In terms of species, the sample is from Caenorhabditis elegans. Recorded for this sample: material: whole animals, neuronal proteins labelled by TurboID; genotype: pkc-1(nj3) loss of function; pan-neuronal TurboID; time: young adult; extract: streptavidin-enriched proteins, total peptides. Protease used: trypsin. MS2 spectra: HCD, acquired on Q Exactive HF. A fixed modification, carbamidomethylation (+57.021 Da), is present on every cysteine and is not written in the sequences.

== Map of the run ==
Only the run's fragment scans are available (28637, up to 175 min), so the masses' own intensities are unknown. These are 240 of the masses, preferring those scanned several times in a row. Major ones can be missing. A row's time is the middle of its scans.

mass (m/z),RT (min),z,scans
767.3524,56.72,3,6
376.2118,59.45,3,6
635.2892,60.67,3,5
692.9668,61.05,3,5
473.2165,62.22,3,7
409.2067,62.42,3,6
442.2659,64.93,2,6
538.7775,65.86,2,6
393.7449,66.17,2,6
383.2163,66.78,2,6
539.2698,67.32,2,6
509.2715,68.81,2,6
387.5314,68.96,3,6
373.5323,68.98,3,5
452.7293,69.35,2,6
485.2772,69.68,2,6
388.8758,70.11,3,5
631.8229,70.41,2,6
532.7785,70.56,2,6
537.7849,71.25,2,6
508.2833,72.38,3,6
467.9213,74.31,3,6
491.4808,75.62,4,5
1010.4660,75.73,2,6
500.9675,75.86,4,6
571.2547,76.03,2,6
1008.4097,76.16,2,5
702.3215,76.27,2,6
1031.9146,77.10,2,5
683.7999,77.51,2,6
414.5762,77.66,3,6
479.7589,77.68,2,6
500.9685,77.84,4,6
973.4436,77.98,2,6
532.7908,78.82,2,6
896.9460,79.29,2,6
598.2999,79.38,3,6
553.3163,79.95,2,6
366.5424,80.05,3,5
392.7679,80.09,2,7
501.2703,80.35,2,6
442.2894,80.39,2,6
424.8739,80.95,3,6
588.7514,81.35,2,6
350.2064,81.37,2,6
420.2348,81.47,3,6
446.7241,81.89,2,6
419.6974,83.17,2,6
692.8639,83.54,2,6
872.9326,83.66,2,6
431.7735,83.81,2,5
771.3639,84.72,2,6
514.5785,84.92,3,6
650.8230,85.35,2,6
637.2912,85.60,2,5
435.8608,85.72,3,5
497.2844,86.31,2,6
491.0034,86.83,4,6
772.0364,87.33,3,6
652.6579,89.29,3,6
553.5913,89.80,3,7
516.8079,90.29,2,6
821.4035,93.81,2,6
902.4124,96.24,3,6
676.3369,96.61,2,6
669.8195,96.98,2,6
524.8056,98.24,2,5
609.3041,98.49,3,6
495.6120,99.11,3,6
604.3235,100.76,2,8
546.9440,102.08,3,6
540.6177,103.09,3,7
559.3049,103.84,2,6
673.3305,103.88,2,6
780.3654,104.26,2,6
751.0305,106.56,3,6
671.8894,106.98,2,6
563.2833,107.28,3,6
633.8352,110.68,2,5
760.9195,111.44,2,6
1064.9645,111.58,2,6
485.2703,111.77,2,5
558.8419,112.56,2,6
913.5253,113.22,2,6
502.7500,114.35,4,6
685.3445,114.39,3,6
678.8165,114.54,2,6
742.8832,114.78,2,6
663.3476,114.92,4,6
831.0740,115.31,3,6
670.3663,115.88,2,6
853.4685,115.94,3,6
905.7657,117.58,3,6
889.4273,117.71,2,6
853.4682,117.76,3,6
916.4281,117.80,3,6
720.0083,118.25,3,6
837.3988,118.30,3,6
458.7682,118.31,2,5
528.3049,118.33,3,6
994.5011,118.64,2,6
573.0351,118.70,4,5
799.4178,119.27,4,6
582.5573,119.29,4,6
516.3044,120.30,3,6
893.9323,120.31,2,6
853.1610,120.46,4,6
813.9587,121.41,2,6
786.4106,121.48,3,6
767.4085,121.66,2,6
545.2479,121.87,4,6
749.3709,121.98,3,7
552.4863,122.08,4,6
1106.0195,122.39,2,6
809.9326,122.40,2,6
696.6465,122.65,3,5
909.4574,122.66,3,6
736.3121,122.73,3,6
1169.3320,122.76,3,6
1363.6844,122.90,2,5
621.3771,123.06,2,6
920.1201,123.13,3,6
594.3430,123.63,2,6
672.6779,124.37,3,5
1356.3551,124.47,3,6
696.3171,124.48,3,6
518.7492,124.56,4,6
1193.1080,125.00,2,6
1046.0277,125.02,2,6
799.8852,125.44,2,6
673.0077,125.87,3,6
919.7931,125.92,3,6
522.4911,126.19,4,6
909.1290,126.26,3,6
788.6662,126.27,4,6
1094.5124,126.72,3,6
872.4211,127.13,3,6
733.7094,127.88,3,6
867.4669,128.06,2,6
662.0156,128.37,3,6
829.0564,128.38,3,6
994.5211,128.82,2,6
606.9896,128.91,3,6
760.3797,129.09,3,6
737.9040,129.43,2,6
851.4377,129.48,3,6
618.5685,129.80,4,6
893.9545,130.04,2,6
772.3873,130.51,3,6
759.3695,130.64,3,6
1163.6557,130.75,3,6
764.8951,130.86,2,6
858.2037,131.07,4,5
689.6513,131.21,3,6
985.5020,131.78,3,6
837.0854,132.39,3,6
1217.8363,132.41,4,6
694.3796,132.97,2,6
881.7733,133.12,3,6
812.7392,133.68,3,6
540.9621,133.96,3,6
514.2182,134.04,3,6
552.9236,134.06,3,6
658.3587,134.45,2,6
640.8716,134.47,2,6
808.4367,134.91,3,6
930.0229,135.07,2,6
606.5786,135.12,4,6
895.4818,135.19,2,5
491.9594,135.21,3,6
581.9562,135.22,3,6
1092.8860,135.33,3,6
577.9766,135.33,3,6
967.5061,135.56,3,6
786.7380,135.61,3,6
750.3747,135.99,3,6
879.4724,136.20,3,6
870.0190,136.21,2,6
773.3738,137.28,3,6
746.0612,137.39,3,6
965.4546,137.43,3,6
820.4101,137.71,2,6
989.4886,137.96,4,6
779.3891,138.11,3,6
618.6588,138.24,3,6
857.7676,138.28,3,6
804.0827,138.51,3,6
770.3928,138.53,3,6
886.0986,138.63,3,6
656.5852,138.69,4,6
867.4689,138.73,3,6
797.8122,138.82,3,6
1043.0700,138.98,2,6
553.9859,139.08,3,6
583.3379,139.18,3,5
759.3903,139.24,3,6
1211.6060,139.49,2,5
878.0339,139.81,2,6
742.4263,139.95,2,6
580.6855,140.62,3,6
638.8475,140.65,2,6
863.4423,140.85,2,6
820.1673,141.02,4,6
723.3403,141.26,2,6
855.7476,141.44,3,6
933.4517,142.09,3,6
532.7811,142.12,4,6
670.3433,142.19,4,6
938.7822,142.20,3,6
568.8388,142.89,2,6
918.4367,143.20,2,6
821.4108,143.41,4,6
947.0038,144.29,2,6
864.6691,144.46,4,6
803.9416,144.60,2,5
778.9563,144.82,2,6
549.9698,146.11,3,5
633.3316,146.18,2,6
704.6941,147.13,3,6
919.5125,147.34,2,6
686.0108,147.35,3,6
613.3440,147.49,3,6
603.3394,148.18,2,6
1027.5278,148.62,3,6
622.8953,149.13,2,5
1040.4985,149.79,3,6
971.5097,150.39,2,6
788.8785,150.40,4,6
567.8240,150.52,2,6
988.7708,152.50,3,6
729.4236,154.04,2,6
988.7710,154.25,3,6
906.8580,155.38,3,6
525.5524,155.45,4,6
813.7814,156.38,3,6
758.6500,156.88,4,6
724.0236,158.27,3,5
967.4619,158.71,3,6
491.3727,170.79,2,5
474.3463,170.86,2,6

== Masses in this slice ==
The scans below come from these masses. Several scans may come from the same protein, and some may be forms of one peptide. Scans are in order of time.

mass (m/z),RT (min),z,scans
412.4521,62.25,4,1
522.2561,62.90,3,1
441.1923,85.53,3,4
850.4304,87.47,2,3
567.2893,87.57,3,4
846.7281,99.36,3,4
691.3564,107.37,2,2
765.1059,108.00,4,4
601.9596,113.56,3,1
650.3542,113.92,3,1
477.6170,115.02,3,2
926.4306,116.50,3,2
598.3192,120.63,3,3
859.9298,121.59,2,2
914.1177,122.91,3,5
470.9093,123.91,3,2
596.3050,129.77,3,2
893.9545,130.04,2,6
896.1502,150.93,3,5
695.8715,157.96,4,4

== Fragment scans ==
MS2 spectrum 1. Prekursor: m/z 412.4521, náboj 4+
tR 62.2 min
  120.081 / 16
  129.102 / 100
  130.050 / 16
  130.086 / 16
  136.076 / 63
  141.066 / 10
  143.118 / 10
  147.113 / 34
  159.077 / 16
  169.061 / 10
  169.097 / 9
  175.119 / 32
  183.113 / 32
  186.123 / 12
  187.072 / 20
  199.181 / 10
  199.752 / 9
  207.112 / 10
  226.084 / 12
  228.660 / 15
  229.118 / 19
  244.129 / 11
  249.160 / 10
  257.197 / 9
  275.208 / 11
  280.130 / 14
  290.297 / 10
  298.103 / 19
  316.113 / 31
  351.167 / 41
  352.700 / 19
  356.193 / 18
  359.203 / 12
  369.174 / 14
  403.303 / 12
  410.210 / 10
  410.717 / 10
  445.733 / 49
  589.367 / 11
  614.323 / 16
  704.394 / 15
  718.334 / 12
Marked peaks:
129.102 → y1-H2O
130.086 → y1-NH3
147.113 → y1
159.077 → a2
169.061 → b2-H2O
187.072 → b2
257.197 → y2-H2O
275.208 → y2
298.103 → b3-H2O
316.113 → b3
352.700 → y6++
403.303 → y3
410.210 → y7++
445.733 → y8++
589.367 → y5
704.394 → y6
Putative IDs:
* EGEVENVADDADKKK (prob. 0.99)

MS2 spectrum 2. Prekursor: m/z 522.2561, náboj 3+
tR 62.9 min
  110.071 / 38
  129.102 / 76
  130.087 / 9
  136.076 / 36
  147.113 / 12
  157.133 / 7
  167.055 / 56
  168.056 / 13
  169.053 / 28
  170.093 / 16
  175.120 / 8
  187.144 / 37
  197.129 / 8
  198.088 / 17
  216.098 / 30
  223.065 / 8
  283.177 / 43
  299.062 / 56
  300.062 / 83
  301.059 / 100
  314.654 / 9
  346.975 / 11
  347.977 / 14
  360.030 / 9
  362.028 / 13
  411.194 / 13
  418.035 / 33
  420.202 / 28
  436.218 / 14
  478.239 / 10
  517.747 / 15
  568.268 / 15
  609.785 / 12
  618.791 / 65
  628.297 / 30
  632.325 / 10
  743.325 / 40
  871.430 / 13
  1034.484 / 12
Marked peaks:
110.071 → imm H
136.076 → imm Y
175.120 → y1
198.088 → b3-H2O
216.098 → b3
314.654 → y5++
420.202 → y3
436.218 → y7++
517.747 → y8++
568.268 → y9++
609.785 → y10-H2O++
618.791 → y10++
628.297 → y5
743.325 → y6
871.430 → y7
1034.484 → y8
Putative IDs:
* GGTITTYKDAHNMR (prob. 0.99)

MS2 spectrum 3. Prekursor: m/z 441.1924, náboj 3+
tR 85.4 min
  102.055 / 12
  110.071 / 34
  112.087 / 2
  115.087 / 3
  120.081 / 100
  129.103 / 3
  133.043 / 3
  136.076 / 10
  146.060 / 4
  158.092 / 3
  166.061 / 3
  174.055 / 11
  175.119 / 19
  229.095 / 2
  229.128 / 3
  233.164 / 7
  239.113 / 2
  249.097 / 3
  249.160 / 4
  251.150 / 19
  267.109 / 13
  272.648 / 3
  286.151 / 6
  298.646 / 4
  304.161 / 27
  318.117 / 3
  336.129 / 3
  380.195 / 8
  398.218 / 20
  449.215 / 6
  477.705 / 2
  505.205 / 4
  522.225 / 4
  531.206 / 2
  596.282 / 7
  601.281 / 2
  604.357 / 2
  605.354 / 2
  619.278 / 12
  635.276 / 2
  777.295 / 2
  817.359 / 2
Marked peaks: no assignments
Putative IDs: none found

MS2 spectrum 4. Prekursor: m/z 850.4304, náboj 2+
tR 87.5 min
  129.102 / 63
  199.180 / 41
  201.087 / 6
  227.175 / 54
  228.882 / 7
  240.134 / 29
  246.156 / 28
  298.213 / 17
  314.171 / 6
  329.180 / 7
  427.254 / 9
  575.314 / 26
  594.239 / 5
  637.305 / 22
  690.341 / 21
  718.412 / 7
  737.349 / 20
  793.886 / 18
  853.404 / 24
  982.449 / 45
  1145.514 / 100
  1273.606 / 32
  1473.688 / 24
Marked peaks:
199.180 → a2
201.087 → internal AE
227.175 → b2
246.156 → y2
298.213 → b3
314.171 → internal LAE
329.180 → internal AEK
427.254 → b4
575.314 → y5
637.305 → y10++
690.341 → y6
718.412 → b6
737.349 → y12++
793.886 → y13++
853.404 → y7
982.449 → y8
1145.514 → y9
1273.606 → y10
1473.688 → y12
Putative IDs:
* ILAEKYEYDVTEAR (prob. 0.99)

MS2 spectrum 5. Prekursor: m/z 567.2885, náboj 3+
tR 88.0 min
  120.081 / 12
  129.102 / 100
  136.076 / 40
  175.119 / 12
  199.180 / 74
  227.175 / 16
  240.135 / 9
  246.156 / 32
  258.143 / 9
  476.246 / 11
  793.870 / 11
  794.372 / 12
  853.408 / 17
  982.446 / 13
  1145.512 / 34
Same neutral mass as scan 4, in a different charge state. Shared peaks include scan 4's b2, y2, y7, y8 and y9.
Marked peaks:
136.076 → imm Y
175.119 → y1
199.180 → a2
227.175 → b2
240.135 → internal EK-H2O
246.156 → y2
258.143 → internal EK
476.246 → y4
853.408 → y7
982.446 → y8
1145.512 → y9
Putative IDs:
* ILAEKYEYDVTEAR (prob. 0.99)

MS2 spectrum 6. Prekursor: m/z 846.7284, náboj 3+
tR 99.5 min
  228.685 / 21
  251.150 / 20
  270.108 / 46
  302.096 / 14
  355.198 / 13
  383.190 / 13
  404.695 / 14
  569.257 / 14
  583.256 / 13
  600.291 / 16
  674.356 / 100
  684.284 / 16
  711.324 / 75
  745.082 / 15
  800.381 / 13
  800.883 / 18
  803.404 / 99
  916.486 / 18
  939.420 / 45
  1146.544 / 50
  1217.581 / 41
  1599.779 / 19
Marked peaks:
251.150 → b2
270.108 → internal PDG
383.190 → a3
404.695 → b7++
569.257 → internal PDGLAD
583.256 → b5
600.291 → y12-H2O++
674.356 → y7
711.324 → b6
800.381 → y16++
800.883 → y16++ M+1
803.404 → y8
916.486 → y9
939.420 → b8
1146.544 → y11
1217.581 → y12
1599.779 → y16
Putative IDs:
* LHCTAQPMPDGLADDIEGGTVNAR (prob. 0.90)

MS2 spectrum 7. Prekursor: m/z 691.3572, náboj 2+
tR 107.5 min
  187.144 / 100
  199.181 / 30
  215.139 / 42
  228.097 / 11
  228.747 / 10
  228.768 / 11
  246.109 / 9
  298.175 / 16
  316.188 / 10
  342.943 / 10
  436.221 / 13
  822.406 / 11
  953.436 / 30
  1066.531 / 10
Marked peaks:
187.144 → a2
215.139 → b2
298.175 → b3-H2O
316.188 → b3
436.221 → y4
822.406 → y8
953.436 → y9
1066.531 → y10
Putative IDs:
* TLTIMDTGIGMTK (prob. 0.90)

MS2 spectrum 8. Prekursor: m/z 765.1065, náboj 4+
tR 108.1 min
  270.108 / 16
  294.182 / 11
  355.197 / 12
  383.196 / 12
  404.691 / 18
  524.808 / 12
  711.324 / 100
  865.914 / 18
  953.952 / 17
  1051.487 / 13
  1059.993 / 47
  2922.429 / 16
Compared with scan 6, the neutral mass is about 519.23 Da heavier. Shared peaks include that scan's b6 and b7++. Shifted by that mass, divided by the ion's charge: that scan's y16++ to 1059.993 (y20++ here).
Marked peaks:
270.108 → internal PDG
294.182 → y2
383.196 → y6++
404.691 → b7++
711.324 → b6
953.952 → y18++
1051.487 → y20-NH3++
1059.993 → y20++
Putative IDs:
* LHCTAQPMPDGLADDIEGGTVNARDEFK (prob. 0.60)
* anything else (prob. 0.40)

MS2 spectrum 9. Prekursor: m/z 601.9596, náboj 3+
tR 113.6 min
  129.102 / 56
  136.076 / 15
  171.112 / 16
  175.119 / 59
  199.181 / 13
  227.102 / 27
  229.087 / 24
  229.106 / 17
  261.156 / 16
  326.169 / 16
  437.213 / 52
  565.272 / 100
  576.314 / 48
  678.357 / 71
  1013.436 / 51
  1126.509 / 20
Marked peaks:
171.112 → internal GL
175.119 → y1
437.213 → y3
565.272 → y4
678.357 → y5
1013.436 → b10
1126.509 → b11
Putative IDs:
* FPHISDSDGGLIQFDR (prob. 0.90)

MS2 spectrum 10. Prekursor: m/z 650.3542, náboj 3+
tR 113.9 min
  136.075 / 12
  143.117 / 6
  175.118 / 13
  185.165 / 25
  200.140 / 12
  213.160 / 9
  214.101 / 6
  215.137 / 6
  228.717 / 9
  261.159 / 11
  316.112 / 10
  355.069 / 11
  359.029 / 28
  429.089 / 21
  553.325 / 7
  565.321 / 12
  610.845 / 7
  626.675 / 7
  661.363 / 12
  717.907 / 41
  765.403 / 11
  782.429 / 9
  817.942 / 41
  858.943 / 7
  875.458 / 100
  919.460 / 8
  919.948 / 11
Marked peaks:
175.118 → y1
185.165 → internal LV-CO
200.140 → b2
213.160 → internal LV
215.137 → internal IT
316.112 → internal DAE
565.321 → y4
610.845 → y11++
626.675 → y17+++
661.363 → y12++
717.907 → y13++
782.429 → y14++
817.942 → y15++
875.458 → y16++
Putative IDs:
* AKDAEITGLVTGLDSFRR (prob. 0.90)

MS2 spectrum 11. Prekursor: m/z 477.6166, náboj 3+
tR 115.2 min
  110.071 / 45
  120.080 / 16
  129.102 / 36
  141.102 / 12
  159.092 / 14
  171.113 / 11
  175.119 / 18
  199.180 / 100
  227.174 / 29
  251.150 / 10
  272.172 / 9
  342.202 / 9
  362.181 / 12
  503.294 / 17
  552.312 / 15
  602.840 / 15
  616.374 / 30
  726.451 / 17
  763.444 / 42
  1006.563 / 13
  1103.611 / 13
Marked peaks:
120.080 → imm F
175.119 → y1
199.180 → a2
227.174 → b2
503.294 → y4
552.312 → y9++
602.840 → y10++
616.374 → y5
763.444 → y6
1006.563 → y8
1103.611 → y9
Putative IDs:
* IITPDKFLTNLR (prob. 0.99)

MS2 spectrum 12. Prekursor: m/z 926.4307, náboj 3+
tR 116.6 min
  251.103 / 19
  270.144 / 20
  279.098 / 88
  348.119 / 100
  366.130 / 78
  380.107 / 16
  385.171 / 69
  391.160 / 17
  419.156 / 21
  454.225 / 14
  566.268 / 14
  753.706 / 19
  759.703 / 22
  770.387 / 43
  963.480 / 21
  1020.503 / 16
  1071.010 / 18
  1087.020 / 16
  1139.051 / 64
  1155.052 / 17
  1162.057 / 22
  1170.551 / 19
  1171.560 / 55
Marked peaks: no assignments
Putative IDs: unknown

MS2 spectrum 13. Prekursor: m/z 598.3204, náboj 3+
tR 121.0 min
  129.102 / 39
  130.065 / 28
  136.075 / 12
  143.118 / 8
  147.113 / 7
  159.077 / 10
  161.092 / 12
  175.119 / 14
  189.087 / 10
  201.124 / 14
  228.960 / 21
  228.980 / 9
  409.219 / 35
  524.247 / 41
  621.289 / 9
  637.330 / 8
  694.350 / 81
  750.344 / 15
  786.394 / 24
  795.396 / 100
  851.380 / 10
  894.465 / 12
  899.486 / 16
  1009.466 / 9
Marked peaks:
159.077 → internal TG
175.119 → y1
201.124 → internal VT
409.219 → y3
524.247 → y4
637.330 → y5
694.350 → y6
786.394 → b8
795.396 → y7
894.465 → y8
899.486 → b9
Putative IDs:
* AKDAEITGLVTGLDSFR (prob. 0.98)

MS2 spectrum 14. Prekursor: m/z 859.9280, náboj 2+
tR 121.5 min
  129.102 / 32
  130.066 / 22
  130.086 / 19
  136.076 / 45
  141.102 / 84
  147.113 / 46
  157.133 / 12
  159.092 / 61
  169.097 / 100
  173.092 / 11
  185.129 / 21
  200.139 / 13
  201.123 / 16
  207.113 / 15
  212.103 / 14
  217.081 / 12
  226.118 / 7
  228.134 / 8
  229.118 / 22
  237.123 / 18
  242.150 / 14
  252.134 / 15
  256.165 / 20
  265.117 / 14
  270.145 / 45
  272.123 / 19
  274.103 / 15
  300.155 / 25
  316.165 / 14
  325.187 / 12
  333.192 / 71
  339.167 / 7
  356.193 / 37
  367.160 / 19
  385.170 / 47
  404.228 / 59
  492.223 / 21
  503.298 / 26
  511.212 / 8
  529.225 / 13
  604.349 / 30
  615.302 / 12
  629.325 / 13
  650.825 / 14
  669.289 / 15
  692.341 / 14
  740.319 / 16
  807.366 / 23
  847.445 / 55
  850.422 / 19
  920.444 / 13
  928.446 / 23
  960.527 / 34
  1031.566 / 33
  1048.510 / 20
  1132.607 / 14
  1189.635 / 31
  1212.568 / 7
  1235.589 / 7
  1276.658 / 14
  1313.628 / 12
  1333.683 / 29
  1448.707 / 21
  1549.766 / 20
Marked peaks:
129.102 → y1-H2O
130.086 → y1-NH3
136.076 → imm Y
147.113 → y1
157.133 → a2
185.129 → b2
256.165 → b3
404.228 → y7-H2O++
807.366 → b7
1235.589 → y10
Putative IDs:
* IAADICYSFTVSIMK (prob. 0.40)
* anything else (prob. 0.60)
Probably co-isolated: NLQIAQGTPGGLITYGAIDTVNCAK/3 at m/z 859.11, with b2 228.134, b3 356.193, y4 492.223, y6 692.341, y8 920.444, y10 1048.510

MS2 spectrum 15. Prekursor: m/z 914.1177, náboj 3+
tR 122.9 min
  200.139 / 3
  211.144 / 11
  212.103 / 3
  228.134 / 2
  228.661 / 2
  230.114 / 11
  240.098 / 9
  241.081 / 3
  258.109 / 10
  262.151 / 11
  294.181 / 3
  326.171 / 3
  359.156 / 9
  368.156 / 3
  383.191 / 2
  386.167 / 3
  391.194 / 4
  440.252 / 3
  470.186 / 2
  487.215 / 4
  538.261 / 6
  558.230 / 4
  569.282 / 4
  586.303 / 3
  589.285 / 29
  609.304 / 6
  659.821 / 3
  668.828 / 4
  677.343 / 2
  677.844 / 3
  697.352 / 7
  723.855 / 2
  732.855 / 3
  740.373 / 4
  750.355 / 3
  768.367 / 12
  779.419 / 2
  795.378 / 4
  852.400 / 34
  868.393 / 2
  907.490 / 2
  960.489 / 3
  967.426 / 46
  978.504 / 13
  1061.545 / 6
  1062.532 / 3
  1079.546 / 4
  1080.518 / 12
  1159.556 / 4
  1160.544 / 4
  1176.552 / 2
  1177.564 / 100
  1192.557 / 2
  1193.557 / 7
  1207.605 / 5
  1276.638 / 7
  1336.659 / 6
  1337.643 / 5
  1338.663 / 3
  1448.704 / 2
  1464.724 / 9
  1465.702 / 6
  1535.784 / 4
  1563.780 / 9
Marked peaks:
211.144 → b2
228.134 → internal GAV
262.151 → y2
326.171 → b3
391.194 → y3
569.282 → y10++
589.285 → y11-NH3++
Putative IDs:
* IPDNHGDEVGIEIRGAVDKSVM(ox)ESR isolated at M+1 (prob. 0.25)
* anything else (prob. 0.75)

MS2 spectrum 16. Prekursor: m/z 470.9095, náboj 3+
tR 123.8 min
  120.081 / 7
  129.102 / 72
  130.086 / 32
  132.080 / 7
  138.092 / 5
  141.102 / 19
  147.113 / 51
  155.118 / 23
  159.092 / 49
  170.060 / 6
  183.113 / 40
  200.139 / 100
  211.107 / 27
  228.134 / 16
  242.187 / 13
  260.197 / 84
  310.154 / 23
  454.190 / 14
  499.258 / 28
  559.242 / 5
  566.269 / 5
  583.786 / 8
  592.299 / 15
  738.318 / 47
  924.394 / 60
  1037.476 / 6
Marked peaks:
120.081 → imm F
129.102 → y1-H2O
130.086 → y1-NH3
147.113 → y1
159.092 → imm W
200.139 → a2
211.107 → b2-NH3
228.134 → b2
242.187 → y2-H2O
260.197 → y2
499.258 → y8++
566.269 → internal DRFF
583.786 → y9-NH3++
592.299 → y9++
Putative IDs:
* NLWGDRFFDLK (prob. 0.90)

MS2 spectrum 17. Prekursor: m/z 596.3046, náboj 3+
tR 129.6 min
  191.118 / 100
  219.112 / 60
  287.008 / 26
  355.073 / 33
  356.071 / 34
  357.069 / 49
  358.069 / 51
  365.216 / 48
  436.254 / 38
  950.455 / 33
Marked peaks:
191.118 → a2
219.112 → b2
365.216 → y3
436.254 → y4
950.455 → y9
Putative IDs:
* AFITFGTVEDAQAAFAK (prob. 0.90)

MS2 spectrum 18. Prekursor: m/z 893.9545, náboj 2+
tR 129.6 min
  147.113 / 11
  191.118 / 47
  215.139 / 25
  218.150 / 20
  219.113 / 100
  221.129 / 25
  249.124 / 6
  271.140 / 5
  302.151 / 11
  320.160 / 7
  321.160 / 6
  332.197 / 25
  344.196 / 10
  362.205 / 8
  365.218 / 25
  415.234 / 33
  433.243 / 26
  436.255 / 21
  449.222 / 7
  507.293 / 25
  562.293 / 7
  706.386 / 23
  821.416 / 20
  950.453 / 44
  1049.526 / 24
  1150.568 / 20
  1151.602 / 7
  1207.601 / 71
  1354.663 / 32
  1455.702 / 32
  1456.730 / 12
Same neutral mass as scan 17, at another charge and at about the same time. The peaks in common include scan 17's b2, y3, y4 and y9.
Marked peaks:
147.113 → y1
191.118 → a2
215.139 → internal IT
218.150 → y2
219.113 → b2
221.129 → internal TF-CO
249.124 → internal TF
271.140 → internal AQA
332.197 → b3
344.196 → internal FIT-H2O
362.205 → internal FIT
365.218 → y3
415.234 → b4-H2O
433.243 → b4
436.255 → y4
507.293 → y5
706.386 → y7
821.416 → y8
950.453 → y9
1049.526 → y10
1150.568 → y11
1207.601 → y12
1354.663 → y13
1455.702 → y14
Putative IDs:
* AFITFGTVEDAQAAFAK (prob. 0.99)

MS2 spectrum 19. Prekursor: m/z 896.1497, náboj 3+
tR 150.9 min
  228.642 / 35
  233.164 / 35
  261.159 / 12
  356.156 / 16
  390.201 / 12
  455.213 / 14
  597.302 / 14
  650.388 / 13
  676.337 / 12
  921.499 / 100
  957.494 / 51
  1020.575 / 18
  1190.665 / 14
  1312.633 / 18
Marked peaks:
233.164 → a2
261.159 → b2
356.156 → internal PSGN
390.201 → b3
455.213 → internal PIED
650.388 → y5
921.499 → y8
957.494 → b8
1020.575 → y9
1190.665 → y11
1312.633 → b12
Putative IDs:
* FIEPIEDIPSGNIAGLVGVDQYLVK (prob. 0.90)

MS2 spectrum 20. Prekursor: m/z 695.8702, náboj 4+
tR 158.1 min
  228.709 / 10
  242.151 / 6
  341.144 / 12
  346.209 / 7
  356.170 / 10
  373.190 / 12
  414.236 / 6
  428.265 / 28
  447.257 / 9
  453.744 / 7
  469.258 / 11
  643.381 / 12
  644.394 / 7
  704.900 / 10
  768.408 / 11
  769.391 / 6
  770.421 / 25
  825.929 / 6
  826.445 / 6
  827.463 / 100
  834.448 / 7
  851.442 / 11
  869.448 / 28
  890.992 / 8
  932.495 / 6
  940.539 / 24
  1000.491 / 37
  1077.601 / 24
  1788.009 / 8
Marked peaks:
242.151 → internal LQ
341.144 → internal PAGD
346.209 → y3
356.170 → internal AFH
373.190 → internal MLQ
414.236 → y8++
428.265 → b3
447.257 → y4
469.258 → internal IAFH
643.381 → y6
704.900 → y13++
768.408 → b7
770.421 → y14++
825.929 → y15-NH3++
827.463 → y8
834.448 → y15++
851.442 → b8-H2O
869.448 → b8
890.992 → y16++
940.539 → y9
1000.491 → b9
1077.601 → y10
Putative IDs:
* KWLPAGDTMLQMIAFHLPSPVTAQK (prob. 0.99)

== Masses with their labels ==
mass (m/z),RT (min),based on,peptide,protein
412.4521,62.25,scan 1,EGEVENVADDADKKK,hsp-90
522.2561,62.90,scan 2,GGTITTYKDAHNMR,eef-2
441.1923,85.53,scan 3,unlabelled,-
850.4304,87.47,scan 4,ILAEKYEYDVTEAR,eef-2
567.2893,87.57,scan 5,ILAEKYEYDVTEAR,eef-2
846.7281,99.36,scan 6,LHCTAQPMPDGLADDIEGGTVNAR,eef-2
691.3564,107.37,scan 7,TLTIMDTGIGMTK,hsp-90
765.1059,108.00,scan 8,LHCTAQPMPDGLADDIEGGTVNARDEFK (uncertain),"eef-2, if the peptide is right"
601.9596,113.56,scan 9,FPHISDSDGGLIQFDR,nsun-2
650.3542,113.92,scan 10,AKDAEITGLVTGLDSFRR,nucl-1
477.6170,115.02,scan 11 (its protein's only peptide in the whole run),IITPDKFLTNLR,unc-18 (rests on one peptide)
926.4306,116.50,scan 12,unlabelled,-
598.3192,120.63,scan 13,AKDAEITGLVTGLDSFR,nucl-1
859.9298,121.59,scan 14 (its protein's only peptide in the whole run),IAADICYSFTVSIMK (only a guess),"srbc-55, if the peptide is right (rests on one peptide)"
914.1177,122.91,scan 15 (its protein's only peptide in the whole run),IPDNHGDEVGIEIRGAVDKSVM(ox)ESR isolated at M+1 (only a guess),"smg-2, if the peptide is right (rests on one peptide)"
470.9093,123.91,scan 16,NLWGDRFFDLK,eef-2
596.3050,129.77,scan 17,AFITFGTVEDAQAAFAK,nucl-1
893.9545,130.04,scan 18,AFITFGTVEDAQAAFAK,nucl-1
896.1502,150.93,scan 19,FIEPIEDIPSGNIAGLVGVDQYLVK,eef-2
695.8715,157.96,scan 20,KWLPAGDTMLQMIAFHLPSPVTAQK,eef-2

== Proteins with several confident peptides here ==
- Scans 1 and 7: 2 peptides of Heat shock protein 90 (hsp-90, Q18688). These scans cover residues 76-88 and 233-247 of its 702 residues.
- Scans 2, 4, 5, 6, 16, 19 and 20: 6 peptides of Elongation factor 2 (eef-2, P29691). These scans cover residues 257-267, 336-360, 451-489, 596-619 and 628-641 of its 852 residues. Scan 8 may belong here too.
- Scans 10, 13, 17 and 18: 3 peptides of Nucleolin homolog 1 (nucl-1, O45181). These scans cover residues 564-581 and 679-695 of its 798 residues.